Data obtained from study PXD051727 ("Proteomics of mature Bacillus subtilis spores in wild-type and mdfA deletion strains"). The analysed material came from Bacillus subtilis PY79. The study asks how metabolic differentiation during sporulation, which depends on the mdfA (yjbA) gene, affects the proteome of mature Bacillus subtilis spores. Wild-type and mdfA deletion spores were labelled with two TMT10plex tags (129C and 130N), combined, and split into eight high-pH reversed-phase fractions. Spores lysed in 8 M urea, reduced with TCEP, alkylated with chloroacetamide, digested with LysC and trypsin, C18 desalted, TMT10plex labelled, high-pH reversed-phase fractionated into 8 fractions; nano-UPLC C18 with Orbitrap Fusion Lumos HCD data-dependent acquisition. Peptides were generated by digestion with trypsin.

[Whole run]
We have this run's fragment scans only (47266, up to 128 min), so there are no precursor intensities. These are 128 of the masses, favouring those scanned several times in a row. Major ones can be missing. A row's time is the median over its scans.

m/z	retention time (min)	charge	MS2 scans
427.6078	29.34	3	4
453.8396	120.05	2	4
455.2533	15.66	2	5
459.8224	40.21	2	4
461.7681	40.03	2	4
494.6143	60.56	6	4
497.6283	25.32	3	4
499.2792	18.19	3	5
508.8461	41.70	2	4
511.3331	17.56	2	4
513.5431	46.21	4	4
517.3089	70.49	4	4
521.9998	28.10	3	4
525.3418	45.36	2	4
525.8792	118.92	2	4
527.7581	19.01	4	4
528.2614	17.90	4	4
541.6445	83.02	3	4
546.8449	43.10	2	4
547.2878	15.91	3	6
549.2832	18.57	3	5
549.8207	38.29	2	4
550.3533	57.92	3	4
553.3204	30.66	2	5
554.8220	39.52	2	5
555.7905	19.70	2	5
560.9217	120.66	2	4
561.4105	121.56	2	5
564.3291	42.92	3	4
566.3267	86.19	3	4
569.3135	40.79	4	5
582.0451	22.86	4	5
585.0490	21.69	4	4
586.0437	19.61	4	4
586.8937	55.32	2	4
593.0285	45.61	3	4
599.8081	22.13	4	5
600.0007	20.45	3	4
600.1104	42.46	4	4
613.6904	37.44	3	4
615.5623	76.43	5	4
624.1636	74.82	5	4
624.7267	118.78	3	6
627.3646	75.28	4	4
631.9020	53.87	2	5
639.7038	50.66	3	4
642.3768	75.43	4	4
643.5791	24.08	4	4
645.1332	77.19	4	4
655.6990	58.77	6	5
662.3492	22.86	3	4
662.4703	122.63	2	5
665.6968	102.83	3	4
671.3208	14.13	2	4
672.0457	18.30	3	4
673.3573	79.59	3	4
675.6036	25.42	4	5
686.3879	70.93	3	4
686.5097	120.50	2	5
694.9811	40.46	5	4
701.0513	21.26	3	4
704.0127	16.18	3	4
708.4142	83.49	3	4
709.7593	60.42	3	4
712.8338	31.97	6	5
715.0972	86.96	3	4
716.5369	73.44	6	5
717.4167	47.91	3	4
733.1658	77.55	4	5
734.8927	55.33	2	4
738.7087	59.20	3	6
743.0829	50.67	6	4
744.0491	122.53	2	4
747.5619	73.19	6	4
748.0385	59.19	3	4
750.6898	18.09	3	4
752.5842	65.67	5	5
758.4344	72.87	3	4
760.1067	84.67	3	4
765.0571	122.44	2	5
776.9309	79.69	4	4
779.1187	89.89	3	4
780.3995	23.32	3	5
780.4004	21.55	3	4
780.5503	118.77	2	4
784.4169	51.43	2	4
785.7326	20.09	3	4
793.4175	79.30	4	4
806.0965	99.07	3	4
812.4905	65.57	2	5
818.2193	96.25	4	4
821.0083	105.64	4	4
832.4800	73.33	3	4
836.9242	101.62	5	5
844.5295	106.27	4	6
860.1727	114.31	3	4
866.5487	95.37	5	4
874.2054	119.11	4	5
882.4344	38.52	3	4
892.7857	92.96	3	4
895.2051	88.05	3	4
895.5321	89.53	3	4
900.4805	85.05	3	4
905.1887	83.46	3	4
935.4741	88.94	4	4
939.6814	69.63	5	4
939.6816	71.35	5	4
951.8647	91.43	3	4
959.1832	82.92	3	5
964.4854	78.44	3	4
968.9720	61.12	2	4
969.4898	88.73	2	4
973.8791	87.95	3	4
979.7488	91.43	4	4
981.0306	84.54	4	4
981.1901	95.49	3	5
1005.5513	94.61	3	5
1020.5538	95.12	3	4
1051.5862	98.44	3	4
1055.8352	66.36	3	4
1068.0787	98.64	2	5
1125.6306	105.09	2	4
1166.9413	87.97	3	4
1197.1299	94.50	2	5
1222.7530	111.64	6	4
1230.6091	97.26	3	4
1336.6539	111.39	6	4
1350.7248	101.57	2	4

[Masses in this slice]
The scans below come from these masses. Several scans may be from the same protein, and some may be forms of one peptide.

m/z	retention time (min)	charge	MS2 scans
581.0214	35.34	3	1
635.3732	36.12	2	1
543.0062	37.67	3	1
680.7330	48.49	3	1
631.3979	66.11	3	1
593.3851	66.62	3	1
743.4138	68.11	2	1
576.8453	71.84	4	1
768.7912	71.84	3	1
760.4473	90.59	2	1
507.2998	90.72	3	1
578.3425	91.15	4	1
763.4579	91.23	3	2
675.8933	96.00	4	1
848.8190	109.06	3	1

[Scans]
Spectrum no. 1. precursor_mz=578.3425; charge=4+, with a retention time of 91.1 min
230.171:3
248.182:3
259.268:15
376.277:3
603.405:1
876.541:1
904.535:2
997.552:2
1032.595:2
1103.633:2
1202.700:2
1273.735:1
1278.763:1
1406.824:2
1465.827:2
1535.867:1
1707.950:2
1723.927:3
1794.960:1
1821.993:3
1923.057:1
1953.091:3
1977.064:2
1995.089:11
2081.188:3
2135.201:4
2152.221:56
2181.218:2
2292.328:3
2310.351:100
Proposed peptides:
1. [TMT6plex]-K[TMT6plex]GMEQAVAVAIENLK[TMT6plex], carrying a sodium ion in place of a proton (+21.982 Da) at an undetermined site, probability 40%
Source protein: Chaperonin GroEL (groEL, P28598), if the peptide is right
Identified fragments:
2310.351: parent
230.171: cleaved tag
376.277: y1
1821.993: b13
1723.927: y14
1707.950: b12
1032.595: b5
904.535: b4
1103.633: b6
1406.824: y11
1202.700: b7
1273.735: b8
1278.763: y10
1535.867: y12
603.405: y3
876.541: a4

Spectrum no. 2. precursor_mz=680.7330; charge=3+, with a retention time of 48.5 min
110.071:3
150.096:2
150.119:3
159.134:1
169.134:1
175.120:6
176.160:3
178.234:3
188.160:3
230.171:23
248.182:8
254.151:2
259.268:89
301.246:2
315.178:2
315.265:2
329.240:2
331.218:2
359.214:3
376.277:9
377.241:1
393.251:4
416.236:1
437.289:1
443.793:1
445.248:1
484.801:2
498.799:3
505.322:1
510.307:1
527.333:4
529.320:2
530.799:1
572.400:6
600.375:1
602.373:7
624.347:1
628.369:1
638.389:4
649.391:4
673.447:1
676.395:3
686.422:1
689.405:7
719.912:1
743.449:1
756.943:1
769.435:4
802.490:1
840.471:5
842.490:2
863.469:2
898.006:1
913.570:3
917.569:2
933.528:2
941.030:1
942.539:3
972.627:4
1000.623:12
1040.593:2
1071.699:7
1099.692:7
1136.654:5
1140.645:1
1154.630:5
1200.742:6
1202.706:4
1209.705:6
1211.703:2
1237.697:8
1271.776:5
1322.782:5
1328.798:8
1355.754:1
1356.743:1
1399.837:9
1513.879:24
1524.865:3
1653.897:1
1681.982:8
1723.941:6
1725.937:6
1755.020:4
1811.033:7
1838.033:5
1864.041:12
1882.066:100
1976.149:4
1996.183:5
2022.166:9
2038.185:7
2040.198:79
Proposed peptides:
1. [TMT6plex]-EGLK[TMT6plex]NVTAGANPVGVR, probability 90%
Source protein: Chaperonin GroEL (groEL, P28598)
Identified fragments:
2040.198: parent
1513.879: b11
230.171: cleaved tag
1000.623: b5
1399.837: b10
1328.798: b9
1681.982: y15
1071.699: a6
1099.692: b6
175.120: y1
1200.742: b7
1271.776: b8
840.471: y9
1154.630: y12
769.435: y8
972.627: a5
527.333: y5
359.214: b1
1040.593: y11
331.218: a1
529.320: b3
443.793: b4²⁺
416.236: b2
510.307: y5-NH3
624.347: y6-NH3

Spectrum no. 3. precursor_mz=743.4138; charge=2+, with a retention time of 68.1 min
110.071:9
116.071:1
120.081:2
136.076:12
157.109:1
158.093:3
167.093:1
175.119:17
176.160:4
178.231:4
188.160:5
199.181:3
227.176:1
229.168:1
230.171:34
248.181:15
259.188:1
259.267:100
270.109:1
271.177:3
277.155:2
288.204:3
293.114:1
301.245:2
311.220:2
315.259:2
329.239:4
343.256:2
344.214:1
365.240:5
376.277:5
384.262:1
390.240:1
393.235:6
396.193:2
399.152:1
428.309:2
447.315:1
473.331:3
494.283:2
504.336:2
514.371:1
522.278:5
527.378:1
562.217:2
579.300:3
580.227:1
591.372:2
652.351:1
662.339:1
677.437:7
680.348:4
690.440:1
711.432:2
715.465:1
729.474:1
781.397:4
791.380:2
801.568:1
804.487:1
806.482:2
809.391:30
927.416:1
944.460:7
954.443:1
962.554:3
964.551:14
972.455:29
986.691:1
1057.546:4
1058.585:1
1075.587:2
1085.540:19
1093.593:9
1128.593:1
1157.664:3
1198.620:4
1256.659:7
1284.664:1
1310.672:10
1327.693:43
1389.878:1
Proposed peptides:
1. [TMT6plex]-YEGTEYLILR, probability 99%
Source protein: Co-chaperonin GroES (groES, P28599)
Identified fragments:
230.171: cleaved tag
809.391: b5
972.455: b6
1085.540: b7
175.119: y1
964.551: y8
136.076: immonium Y
1093.593: y9
944.460: a6
677.437: y5
393.235: b1
522.278: b2
365.240: a1
1057.546: a7
781.397: a5
680.348: b4
1198.620: b8
271.177: y2-NH3
579.300: b3
288.204: y2
158.093: y1-NH3
494.283: a2
791.380: b5-H2O
806.482: y6
1075.587: y9-H2O
514.371: y4
662.339: b4-H2O
652.351: a4
954.443: b6-H2O
157.109: y1-H2O
384.262: y3-NH3
390.240: int(YLI)

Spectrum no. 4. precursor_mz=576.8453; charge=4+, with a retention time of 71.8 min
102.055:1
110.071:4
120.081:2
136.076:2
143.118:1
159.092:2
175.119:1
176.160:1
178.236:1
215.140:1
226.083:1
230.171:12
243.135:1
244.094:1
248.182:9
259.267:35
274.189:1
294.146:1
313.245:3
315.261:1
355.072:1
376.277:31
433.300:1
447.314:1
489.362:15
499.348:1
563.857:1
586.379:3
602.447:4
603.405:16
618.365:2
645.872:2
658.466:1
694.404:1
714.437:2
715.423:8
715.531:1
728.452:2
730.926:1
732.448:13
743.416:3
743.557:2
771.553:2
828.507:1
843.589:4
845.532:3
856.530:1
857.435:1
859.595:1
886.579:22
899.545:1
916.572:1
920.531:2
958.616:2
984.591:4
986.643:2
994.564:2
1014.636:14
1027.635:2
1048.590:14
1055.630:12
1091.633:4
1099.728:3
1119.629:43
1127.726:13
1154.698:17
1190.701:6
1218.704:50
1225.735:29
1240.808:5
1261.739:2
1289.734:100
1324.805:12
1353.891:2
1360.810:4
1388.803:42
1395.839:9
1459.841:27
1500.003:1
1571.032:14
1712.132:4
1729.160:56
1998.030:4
Proposed peptides:
1. [TMT6plex]-K[TMT6plex]GM[Oxidation]EQAVAVAIENLK[TMT6plex], probability 99%
Source protein: Chaperonin GroEL (groEL, P28598)
Identified fragments:
1289.734: b8
1218.704: b7
1119.629: b6
1388.803: b9
376.277: y1
1225.735: b8-CH4SO
1459.841: b10
1154.698: b7-CH4SO
603.405: y3
489.362: y2
1048.590: b5
732.448: y4
1324.805: b9-CH4SO
230.171: cleaved tag
1055.630: b6-CH4SO
1395.839: b10-CH4SO
715.423: y4-NH3
1190.701: a7
1091.633: a6
984.591: b5-CH4SO
1360.810: a9
586.379: y3-NH3
845.532: y5
714.437: y4-H2O
920.531: b4
1261.739: a8
916.572: y6
828.507: y5-NH3
102.055: immonium E
243.135: int(IE)
856.530: b4-CH4SO
244.094: int(EN)
215.140: int(IE-CO)
899.545: y6-NH3
226.083: int(EN-H2O)
Probably co-isolated: [TMT6plex]-K[TMT6plex]ALDQLILK[TMT6plex], 3+, precursor 577.06. Ions: y3 602.447, b2 658.466, y4 715.531, b3 771.553, y5 843.589, b4 886.579, y6 958.616, b5 1014.636, b6 1127.726, b7 1240.808, b8 1353.891

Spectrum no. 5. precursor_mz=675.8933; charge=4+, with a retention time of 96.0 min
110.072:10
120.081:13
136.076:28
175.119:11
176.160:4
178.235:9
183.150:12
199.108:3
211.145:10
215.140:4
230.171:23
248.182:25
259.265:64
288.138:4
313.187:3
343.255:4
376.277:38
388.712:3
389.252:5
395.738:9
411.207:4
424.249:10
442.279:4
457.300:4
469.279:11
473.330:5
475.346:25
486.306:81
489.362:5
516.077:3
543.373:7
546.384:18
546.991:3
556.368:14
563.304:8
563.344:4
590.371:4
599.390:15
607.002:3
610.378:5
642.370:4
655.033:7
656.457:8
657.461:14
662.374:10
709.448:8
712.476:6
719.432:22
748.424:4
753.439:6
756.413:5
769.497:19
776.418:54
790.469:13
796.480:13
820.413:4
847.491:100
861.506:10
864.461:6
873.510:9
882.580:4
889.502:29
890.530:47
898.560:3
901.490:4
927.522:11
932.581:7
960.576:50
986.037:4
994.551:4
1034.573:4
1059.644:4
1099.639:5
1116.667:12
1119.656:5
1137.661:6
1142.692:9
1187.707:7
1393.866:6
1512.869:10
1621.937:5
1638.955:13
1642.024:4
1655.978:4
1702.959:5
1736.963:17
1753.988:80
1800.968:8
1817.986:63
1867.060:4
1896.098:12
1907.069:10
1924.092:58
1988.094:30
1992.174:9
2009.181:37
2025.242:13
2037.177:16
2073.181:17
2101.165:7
Proposed peptides:
1. [TMT6plex]-RIIYDLRPM[Oxidation]ALDDLGLIPTLR at M+1, probability 85%
Source protein: Signal transduction histidine-protein kinase/phosphatase DegS (degS, P13799)
Identified fragments:
486.306: y4
1753.988: b13-CH4SO
1817.986: b13
1924.092: b15-CH4SO
890.530: b5
1988.094: b15
136.076: immonium Y
230.171: cleaved tag
769.497: y7
2073.181: a16
2037.177: b16-CH4SO
599.390: y5
1638.955: b12-CH4SO
469.279: y4-NH3
175.119: y1
873.510: b5-NH3
1142.692: b7-NH3
1800.968: b13-NH3
2101.165: b16
712.476: y6
1702.959: b12
389.252: y3
1867.060: b14-CH4SO
994.551: b15²⁺
882.580: y8
986.037: b15-NH3²⁺

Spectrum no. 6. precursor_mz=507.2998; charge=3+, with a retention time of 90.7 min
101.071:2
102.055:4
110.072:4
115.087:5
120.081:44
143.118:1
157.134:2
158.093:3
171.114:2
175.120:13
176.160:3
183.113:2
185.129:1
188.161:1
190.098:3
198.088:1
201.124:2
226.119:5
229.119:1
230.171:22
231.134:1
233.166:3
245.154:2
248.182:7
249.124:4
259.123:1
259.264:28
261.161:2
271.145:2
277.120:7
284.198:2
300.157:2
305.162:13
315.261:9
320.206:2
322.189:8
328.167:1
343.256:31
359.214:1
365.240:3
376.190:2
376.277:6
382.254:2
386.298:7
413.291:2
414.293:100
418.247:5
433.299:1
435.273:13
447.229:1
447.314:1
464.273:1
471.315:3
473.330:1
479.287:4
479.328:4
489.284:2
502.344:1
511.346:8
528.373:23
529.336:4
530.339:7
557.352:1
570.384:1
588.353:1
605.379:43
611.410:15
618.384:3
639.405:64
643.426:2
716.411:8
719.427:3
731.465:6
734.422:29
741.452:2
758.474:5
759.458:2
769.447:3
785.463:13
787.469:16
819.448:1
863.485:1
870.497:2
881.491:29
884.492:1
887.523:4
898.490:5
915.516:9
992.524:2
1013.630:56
Proposed peptides:
1. [TMT6plex]-LAPQFEVALFR, probability 99%
Source protein: Signal transduction histidine-protein kinase/phosphatase DegS (degS, P13799)
Identified fragments:
414.293: b2
639.405: b4
120.081: immonium F
605.379: y5
343.256: b1
734.422: y6
881.491: y7
230.171: cleaved tag
611.410: a4
435.273: y3
175.120: y1
305.162: y2-NH3
915.516: b6
315.261: a1
322.189: y2
716.411: y6-H2O
511.346: b3
277.120: int(FE)
386.298: a2
226.119: int(PQ)
418.247: y3-NH3
898.490: b6-NH3
249.124: int(FE-CO)
887.523: a6
102.055: immonium E
769.447: b5-NH3
158.093: y1-NH3
233.166: int(LF-CO)
376.190: int(FEV)
489.284: y4-NH3
300.157: int(EVA)
201.124: int(EV-CO)
171.114: int(VA)
261.161: int(LF)
101.071: immonium Q
157.134: int(AL-CO)
284.198: int(VAL)
992.524: y8-NH3
863.485: y7-H2O
229.119: int(EV)
588.353: y5-NH3
185.129: int(AL)
143.118: int(VA-CO)

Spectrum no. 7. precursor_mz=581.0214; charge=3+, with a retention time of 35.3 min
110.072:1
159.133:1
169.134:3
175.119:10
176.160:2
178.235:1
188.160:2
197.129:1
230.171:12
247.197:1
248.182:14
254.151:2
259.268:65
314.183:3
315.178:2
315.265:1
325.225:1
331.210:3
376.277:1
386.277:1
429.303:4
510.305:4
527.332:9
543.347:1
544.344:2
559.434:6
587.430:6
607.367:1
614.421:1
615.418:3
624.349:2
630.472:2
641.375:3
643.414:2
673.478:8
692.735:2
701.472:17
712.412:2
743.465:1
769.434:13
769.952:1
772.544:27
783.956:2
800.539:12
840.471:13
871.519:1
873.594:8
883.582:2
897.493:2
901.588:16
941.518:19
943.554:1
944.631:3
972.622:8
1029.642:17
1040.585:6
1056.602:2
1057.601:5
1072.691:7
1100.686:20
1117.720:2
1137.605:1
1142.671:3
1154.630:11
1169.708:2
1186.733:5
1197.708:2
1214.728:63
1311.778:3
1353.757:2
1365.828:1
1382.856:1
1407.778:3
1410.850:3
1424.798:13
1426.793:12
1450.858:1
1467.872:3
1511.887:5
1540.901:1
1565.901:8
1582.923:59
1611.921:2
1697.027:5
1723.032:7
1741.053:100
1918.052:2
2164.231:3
Compared with scan 2, the neutral mass is about 299.13 Da lighter. Recurring here: that scan's y1, y5, y8, y9, y11 and y12. Moved by the same mass: scan 2's b5 to 701.472 (b2 here), b6 to 800.539 (b3 here), b7 to 901.588 (b4 here), b8 to 972.622 (b5 here), b9 to 1029.642 (b6 here).
Proposed peptides:
1. [TMT6plex]-K[TMT6plex]NVTAGANPVGVR, probability 99%
Source protein: Chaperonin GroEL (groEL, P28598)
Identified fragments:
1741.053: parent
1214.728: b8
772.544: a3
1100.686: b7
941.518: y10
1029.642: b6
701.472: b2
901.588: b4
840.471: y9
769.434: y8
230.171: cleaved tag
800.539: b3
1154.630: y12
175.119: y1
527.332: y5
972.622: b5
873.594: a4
673.478: a2
1072.691: a7
559.434: a1
1040.585: y11
587.430: b1
1186.733: a8
510.305: y5-NH3
1467.872: b11
944.631: a5
331.210: y3
1410.850: b10
641.375: y6
314.183: y3-NH3
169.134: int(PV-CO)
1311.778: b9
624.349: y6-NH3
712.412: y7
254.151: int(PVG)
1197.708: b8-NH3
883.582: b4-H2O
1450.858: b11-NH3
1382.856: a10
197.129: int(PV)
1137.605: y12-NH3

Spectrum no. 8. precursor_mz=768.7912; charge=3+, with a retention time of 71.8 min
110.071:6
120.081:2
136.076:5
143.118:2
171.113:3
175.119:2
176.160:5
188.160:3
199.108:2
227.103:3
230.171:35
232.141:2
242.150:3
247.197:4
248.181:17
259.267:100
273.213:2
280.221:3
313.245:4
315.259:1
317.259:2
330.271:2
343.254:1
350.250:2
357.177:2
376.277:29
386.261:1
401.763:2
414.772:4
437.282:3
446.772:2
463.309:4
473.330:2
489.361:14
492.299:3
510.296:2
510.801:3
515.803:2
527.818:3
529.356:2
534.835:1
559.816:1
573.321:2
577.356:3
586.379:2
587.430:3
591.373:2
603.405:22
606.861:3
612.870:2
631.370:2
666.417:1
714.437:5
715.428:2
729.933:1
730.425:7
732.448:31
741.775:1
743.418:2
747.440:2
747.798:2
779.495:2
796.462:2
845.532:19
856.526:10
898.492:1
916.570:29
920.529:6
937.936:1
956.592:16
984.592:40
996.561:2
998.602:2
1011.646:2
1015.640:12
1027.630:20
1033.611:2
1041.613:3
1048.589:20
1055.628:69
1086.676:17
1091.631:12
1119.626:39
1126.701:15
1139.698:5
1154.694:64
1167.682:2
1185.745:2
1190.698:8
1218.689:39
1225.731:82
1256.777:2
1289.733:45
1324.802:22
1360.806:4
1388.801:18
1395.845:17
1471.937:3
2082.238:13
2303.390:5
The same neutral mass as scan 4, in a different charge state and at about the same time. Shared peaks include that scan's b8, b9, y1, y2, y3, y4, y5 and y6.
Proposed peptides:
1. [TMT6plex]-K[TMT6plex]GM[Oxidation]EQAVAVAIENLK[TMT6plex], probability 99%
Source protein: Chaperonin GroEL (groEL, P28598)
Identified fragments:
1225.731: b8-CH4SO
1055.628: b6-CH4SO
1154.694: b7-CH4SO
1289.733: b8
984.592: b5-CH4SO
1218.689: b7
1119.626: b6
230.171: cleaved tag
732.448: y4
376.277: y1
916.570: y6
1324.802: b9-CH4SO
603.405: y3
1048.589: b5
845.532: y5
1388.801: b9
1395.845: b10-CH4SO
1086.676: y8
489.361: y2
1015.640: y7
1091.631: a6
1190.698: a7
730.425: b10²⁺
920.529: b4
714.437: y4-H2O
1360.806: a9
242.150: int(AVA)
587.430: b1
573.321: y14³⁺
1256.777: y10
1185.745: y9
586.379: y3-NH3
357.177: int(IEN)
715.428: y4-NH3
534.835: y8-H2O²⁺

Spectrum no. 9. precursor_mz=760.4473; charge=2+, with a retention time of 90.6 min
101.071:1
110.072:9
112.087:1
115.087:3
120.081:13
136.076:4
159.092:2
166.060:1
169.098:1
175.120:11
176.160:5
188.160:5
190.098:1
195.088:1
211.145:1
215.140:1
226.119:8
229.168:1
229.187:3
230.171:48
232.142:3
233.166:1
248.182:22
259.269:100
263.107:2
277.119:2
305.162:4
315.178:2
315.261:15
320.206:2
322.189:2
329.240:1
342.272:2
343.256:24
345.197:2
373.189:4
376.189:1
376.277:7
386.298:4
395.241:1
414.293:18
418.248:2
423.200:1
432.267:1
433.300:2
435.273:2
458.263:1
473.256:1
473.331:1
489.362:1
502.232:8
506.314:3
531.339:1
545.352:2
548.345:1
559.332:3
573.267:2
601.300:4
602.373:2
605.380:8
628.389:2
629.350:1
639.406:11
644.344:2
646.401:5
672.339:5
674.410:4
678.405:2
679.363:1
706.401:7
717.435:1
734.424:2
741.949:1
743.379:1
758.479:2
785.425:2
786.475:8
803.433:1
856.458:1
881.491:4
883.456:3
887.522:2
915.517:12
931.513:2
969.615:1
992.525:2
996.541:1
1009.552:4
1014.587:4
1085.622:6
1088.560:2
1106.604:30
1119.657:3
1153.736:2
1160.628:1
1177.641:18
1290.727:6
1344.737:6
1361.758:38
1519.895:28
Same neutral mass as scan 6, in a different charge state and at about the same time. Recurring here: scan 6's b4, b6, y1, y2, y3, y5, y6 and y7.
Proposed peptides:
1. [TMT6plex]-LAPQFEVALFR, probability 99%
Source protein: Signal transduction histidine-protein kinase/phosphatase DegS (degS, P13799)
Identified fragments:
230.171: cleaved tag
1106.604: y9
1519.895: parent
343.256: b1
1177.641: y10
414.293: b2
315.261: a1
120.081: immonium F
915.517: b6
639.406: b4
175.120: y1
786.475: b5
605.380: y5
502.232: int(PQFE)
1085.622: b8
672.339: int(PQFEVA)
881.491: y7
373.189: int(PQF)
1014.587: b7
601.300: int(PQFEV)
386.298: a2
305.162: y2-NH3
1009.552: y8
506.314: y4
887.522: a6
322.189: y2
992.525: y8-NH3
418.248: y3-NH3
758.479: a5
734.424: y6
435.273: y3
101.071: immonium Q
112.087: immonium R-NH3
376.189: int(FEV)

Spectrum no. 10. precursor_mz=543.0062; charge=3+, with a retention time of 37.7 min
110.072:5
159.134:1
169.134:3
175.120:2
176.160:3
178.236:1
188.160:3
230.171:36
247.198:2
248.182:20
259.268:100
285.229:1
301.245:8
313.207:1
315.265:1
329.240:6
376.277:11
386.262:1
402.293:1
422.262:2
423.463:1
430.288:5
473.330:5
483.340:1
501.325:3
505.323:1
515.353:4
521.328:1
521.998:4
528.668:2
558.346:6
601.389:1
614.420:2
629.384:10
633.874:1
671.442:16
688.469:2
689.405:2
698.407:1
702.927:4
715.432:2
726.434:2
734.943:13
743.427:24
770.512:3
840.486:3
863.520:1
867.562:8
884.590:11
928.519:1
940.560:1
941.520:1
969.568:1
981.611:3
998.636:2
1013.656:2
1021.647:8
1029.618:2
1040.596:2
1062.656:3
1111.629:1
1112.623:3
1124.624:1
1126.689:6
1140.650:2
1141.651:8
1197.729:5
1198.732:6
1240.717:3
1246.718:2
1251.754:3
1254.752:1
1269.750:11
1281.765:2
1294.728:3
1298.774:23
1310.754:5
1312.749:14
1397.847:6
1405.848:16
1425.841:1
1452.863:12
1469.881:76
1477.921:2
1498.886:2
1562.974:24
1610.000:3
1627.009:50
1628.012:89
Proposed peptides:
1. [TMT6plex]-VTAGANPVGVRK[TMT6plex], probability 99%
Source protein: Chaperonin GroEL (groEL, P28598)
Identified fragments:
1628.012: parent M+1
1627.009: parent
230.171: cleaved tag
743.427: b6
1298.774: y11
671.442: y4-NH3
884.590: y6
376.277: y1
629.384: b5
867.562: y6-NH3
301.245: a1
558.346: b4
1126.689: y9
329.240: b1
1198.732: y10 M+1
430.288: b2
1197.729: y10
473.330: a3
515.353: y2-NH3
770.512: y5-NH3
501.325: b3
981.611: y7-NH3
840.486: b7
715.432: a6
614.420: y3-NH3
998.636: y7
688.469: y4
601.389: a5
402.293: a2

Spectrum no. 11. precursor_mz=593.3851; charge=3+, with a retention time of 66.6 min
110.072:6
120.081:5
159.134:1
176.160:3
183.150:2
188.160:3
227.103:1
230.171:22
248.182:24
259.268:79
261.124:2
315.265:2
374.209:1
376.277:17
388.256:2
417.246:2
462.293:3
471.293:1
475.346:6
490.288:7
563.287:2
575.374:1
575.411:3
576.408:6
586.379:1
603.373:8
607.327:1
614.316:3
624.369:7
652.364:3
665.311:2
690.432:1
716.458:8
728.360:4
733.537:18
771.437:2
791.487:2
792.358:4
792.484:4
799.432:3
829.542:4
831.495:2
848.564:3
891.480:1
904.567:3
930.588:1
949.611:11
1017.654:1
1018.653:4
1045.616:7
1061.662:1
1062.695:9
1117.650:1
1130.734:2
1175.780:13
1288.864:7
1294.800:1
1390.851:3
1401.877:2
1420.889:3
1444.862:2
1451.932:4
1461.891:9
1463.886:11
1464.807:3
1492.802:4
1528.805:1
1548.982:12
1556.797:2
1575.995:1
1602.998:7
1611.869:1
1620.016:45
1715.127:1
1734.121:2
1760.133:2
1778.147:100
Proposed peptides:
1. [TMT6plex]-PYILITDK[TMT6plex]K[TMT6plex], probability 99%
Source protein: Chaperonin GroEL (groEL, P28598)
Identified fragments:
1778.147: parent
230.171: cleaved tag
733.537: y2
376.277: y1
1175.780: y6
949.611: y4
1062.695: y5
716.458: b4
603.373: b3
1045.616: b7
490.288: b2
1288.864: y7
1451.932: y8
829.542: b5
848.564: y3
462.293: a2
575.374: a3
930.588: b6

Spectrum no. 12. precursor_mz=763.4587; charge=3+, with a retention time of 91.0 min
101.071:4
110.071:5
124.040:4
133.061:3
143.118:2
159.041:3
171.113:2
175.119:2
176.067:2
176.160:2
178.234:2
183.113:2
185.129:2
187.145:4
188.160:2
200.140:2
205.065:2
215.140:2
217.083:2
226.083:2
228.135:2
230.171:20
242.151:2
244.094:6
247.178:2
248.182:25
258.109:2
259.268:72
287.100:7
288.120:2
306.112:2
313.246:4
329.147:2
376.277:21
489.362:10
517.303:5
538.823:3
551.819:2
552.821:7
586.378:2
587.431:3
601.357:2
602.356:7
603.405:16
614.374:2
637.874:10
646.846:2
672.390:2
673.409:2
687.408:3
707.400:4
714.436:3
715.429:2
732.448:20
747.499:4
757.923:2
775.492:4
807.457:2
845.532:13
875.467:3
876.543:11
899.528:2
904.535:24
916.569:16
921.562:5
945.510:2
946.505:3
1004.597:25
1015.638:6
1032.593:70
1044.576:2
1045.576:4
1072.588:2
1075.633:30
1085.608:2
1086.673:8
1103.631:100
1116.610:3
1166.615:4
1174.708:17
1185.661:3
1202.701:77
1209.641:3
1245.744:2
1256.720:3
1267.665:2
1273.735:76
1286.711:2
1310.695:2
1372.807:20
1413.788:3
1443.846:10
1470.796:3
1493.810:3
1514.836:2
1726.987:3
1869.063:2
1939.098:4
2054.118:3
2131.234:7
Against scan 8, this peptide measures about 16.00 Da lighter. The peaks in common include scan 8's y1, y2, y3, y4, y5, y6, y7 and y8. Moved by the same mass: scan 8's b4 to 904.535, b5 to 1032.593, b6 to 1103.631, b7 to 1202.701, b8 to 1273.735.
Proposed peptides:
1. [TMT6plex]-K[TMT6plex]GMEQAVAVAIENLK[TMT6plex], probability 99%
Source protein: Chaperonin GroEL (groEL, P28598)
Identified fragments:
1103.631: b6
1202.701: b7
1273.735: b8
1032.593: b5
1075.633: a6
1004.597: a5
904.535: b4
376.277: y1
732.448: y4
1372.807: b9
230.171: cleaved tag
1174.708: a7
603.405: y3
916.569: y6
845.532: y5
876.543: a4
489.362: y2
1443.846: b10
1086.673: y8
244.094: int(EN)
1015.638: y7
747.499: a3
775.492: b3
101.071: immonium Q
714.436: y4-H2O
587.431: b1
1256.720: b8-NH3
171.113: int(AV)
226.083: int(EN-H2O)
200.140: int(NL-CO)
1245.744: a8
242.151: int(AVA)
143.118: int(AV-CO)
586.378: y3-NH3
329.147: int(EQA)
258.109: int(EQ)
185.129: int(AI)
228.135: int(NL)

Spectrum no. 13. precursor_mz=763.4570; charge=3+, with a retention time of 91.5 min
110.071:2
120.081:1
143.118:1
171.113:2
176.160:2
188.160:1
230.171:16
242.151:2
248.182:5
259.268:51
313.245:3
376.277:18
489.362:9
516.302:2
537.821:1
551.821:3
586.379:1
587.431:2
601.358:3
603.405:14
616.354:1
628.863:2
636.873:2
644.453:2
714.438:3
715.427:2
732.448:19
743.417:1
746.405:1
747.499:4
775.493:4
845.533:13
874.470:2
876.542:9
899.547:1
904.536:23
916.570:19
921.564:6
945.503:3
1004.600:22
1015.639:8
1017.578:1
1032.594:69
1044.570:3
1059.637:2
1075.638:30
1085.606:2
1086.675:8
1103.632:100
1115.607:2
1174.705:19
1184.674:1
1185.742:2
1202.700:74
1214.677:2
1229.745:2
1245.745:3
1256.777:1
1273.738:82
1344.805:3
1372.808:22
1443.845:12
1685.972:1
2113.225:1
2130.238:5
Same precursor as scan 12. The peaks in common include scan 12's y1, y2, y3, y4, y5, y6, y7 and y8.
Proposed peptides:
1. [TMT6plex]-K[TMT6plex]GMEQAVAVAIENLK[TMT6plex], probability 99%
Source protein: Chaperonin GroEL (groEL, P28598)
Identified fragments:
1103.632: b6
1273.738: b8
1202.700: b7
1032.594: b5
1075.638: a6
904.536: b4
1372.808: b9
1004.600: a5
732.448: y4
1174.705: a7
916.570: y6
376.277: y1
230.171: cleaved tag
603.405: y3
845.533: y5
1443.845: b10
489.362: y2
876.542: a4
1086.675: y8
1015.639: y7
775.493: b3
747.499: a3
1245.745: a8
1344.805: a9
714.438: y4-H2O
171.113: int(AV)
587.431: b1
644.453: b2
628.863: b8-NH3²⁺
715.427: y4-NH3
1185.742: y9
242.151: int(AVA)
143.118: int(AV-CO)
899.547: y6-NH3
586.379: y3-NH3
1685.972: b12
1256.777: y10

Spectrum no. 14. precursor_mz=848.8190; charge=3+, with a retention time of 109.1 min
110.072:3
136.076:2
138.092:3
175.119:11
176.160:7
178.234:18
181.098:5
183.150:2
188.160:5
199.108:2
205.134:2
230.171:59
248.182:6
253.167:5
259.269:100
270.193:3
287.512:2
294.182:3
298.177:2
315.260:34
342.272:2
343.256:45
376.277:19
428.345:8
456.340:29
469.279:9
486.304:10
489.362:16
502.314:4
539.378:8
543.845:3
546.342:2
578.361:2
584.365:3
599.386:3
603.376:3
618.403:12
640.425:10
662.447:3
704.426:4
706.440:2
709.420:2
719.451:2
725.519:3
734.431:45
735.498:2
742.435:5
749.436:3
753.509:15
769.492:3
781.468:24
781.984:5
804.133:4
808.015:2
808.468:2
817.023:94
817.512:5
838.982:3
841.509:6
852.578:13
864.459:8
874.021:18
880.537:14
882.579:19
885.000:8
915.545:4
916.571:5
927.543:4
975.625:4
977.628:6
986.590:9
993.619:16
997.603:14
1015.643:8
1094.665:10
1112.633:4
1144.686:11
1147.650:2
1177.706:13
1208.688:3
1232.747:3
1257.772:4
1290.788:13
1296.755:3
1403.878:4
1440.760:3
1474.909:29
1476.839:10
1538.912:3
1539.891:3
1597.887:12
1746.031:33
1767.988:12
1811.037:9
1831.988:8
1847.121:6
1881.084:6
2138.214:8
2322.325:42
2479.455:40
Proposed peptides:
1. [TMT6plex]-IIYDLRPM[Oxidation]ALDDLGLIPTLR at M+1, probability 98%
Source protein: Signal transduction histidine-protein kinase/phosphatase DegS (degS, P13799)
Identified fragments:
230.171: cleaved tag
734.431: b4
343.256: b1
315.260: a1
1746.031: y16-CH4SO
456.340: b2
882.579: y8
997.603: y9
1767.988: b14-CH4SO
1597.887: b12-CH4SO
175.119: y1
486.304: y4
1476.839: y14-CH4SO
469.279: y4-NH3
986.590: b6-NH3
1831.988: b14
428.345: a2
1881.084: b15-CH4SO
1112.633: y10
502.314: b6²⁺
599.386: y5
769.492: y7
1296.755: y12
270.193: y2-H2O
1208.688: y11-NH3
136.076: immonium Y
706.440: a4

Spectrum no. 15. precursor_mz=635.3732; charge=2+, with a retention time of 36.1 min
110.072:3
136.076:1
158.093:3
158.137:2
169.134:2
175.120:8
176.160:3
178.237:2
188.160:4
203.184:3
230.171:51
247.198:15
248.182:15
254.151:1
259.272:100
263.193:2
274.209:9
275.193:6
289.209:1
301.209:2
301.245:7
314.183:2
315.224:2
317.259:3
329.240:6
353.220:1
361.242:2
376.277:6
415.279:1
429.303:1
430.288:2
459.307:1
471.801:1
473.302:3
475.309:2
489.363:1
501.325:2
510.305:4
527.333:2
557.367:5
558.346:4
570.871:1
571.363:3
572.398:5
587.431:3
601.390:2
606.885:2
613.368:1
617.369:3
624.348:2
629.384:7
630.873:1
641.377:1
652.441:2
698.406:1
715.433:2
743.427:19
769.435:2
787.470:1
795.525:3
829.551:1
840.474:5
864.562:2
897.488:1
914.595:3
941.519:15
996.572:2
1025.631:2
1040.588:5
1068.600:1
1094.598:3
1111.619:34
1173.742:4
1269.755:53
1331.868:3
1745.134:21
Against scan 10, the neutral mass is about 357.26 Da lighter. Recurring here: that scan's b1, b2, b3, b4, b5, b6 and b7. Moved by the same mass: that scan's y6 to 527.333 (y5 here), y7 to 641.377 (y6 here), y9 to 769.435 (y8 here), y11 to 941.519 (y10 here).
Proposed peptides:
1. [TMT6plex]-VTAGANPVGVR, probability 99%
Source protein: Chaperonin GroEL (groEL, P28598)
Identified fragments:
1269.755: parent
230.171: cleaved tag
743.427: b6
941.519: y10
175.120: y1
301.245: a1
629.384: b5
329.240: b1
840.474: b7
558.346: b4
510.305: y5-NH3
158.093: y1-NH3
769.435: y8
527.333: y5
996.572: b9
430.288: b2
624.348: y6-NH3
501.325: b3
314.183: y3-NH3
601.390: a5
715.433: a6
641.377: y6

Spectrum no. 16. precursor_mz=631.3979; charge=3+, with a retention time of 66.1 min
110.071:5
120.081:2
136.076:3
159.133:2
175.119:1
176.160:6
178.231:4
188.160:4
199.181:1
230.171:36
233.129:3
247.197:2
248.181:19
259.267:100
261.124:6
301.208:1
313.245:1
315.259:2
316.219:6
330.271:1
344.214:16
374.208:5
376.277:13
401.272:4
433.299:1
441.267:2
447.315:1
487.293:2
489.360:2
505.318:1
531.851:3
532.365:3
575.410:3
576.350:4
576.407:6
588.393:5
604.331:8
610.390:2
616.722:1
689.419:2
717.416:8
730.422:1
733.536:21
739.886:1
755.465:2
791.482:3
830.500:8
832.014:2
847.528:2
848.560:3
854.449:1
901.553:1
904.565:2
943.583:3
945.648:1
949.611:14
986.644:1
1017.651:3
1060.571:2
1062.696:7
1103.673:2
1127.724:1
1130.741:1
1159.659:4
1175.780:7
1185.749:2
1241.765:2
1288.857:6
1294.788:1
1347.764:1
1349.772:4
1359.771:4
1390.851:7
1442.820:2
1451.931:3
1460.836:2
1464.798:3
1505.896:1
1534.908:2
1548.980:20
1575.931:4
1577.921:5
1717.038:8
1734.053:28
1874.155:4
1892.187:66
Relative to scan 11, the neutral mass is about 114.04 Da heavier. The peaks in common include scan 11's y1, y2, y3, y4, y5, y6, y7 and y8. Moved by the same mass: that scan's b2 to 604.331 (b3 here), b3 to 717.416 (b4 here), b4 to 830.500 (b5 here), b5 to 943.583 (b6 here), b7 to 1159.659 (b8 here).
Proposed peptides:
1. [TMT6plex]-NPYILITDK[TMT6plex]K[TMT6plex], probability 99%
Source protein: Chaperonin GroEL (groEL, P28598)
Identified fragments:
1892.187: parent
230.171: cleaved tag
733.536: y2
1548.980: y9
344.214: b1
949.611: y4
376.277: y1
604.331: b3
717.416: b4
830.500: b5
1175.780: y6
1062.696: y5
1288.857: y7
316.219: a1
374.208: int(PYI)
588.393: y6²⁺
1159.659: b8
1451.931: y8
848.560: y3
136.076: immonium Y
531.851: y5²⁺
943.583: b6
487.293: int(PYIL)
441.267: b2
689.419: a4

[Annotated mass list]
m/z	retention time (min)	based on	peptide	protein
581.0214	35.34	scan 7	[TMT6plex]-K[TMT6plex]NVTAGANPVGVR	groEL
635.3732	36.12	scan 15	[TMT6plex]-VTAGANPVGVR	groEL
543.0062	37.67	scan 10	[TMT6plex]-VTAGANPVGVRK[TMT6plex]	groEL
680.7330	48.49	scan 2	[TMT6plex]-EGLK[TMT6plex]NVTAGANPVGVR	groEL
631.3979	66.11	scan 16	[TMT6plex]-NPYILITDK[TMT6plex]K[TMT6plex]	groEL
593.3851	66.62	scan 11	[TMT6plex]-PYILITDK[TMT6plex]K[TMT6plex]	groEL
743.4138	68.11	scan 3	[TMT6plex]-YEGTEYLILR	groES
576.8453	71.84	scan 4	[TMT6plex]-K[TMT6plex]GM[Oxidation]EQAVAVAIENLK[TMT6plex]	groEL
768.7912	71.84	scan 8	[TMT6plex]-K[TMT6plex]GM[Oxidation]EQAVAVAIENLK[TMT6plex]	groEL
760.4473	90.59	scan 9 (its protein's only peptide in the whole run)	[TMT6plex]-LAPQFEVALFR	degS (rests on one peptide)
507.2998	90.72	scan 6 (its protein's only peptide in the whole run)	[TMT6plex]-LAPQFEVALFR	degS (rests on one peptide)
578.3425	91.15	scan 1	[TMT6plex]-K[TMT6plex]GMEQAVAVAIENLK[TMT6plex] and a sodium ion in place of a proton (+21.982 Da), position not fixed by the fragments (only a guess)	groEL, if the peptide is right
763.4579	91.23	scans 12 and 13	[TMT6plex]-K[TMT6plex]GMEQAVAVAIENLK[TMT6plex]	groEL
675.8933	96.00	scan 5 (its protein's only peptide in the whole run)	[TMT6plex]-RIIYDLRPM[Oxidation]ALDDLGLIPTLR at M+1	degS (rests on one peptide)
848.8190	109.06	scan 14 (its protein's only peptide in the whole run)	[TMT6plex]-IIYDLRPM[Oxidation]ALDDLGLIPTLR at M+1	degS (rests on one peptide)

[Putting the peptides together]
- Scans 2, 4, 7, 8, 10, 11, 12, 13, 15 and 16: 7 peptides of Chaperonin GroEL (groEL, P28598). These scans cover residues 101-131 and 215-224 of its 544 residues. Scan 1 may belong here too.
- Scans 5, 6, 9 and 14: 3 peptides of Signal transduction histidine-protein kinase/phosphatase DegS (degS, P13799). These scans cover residues 238-258 and 286-296 of its 385 residues.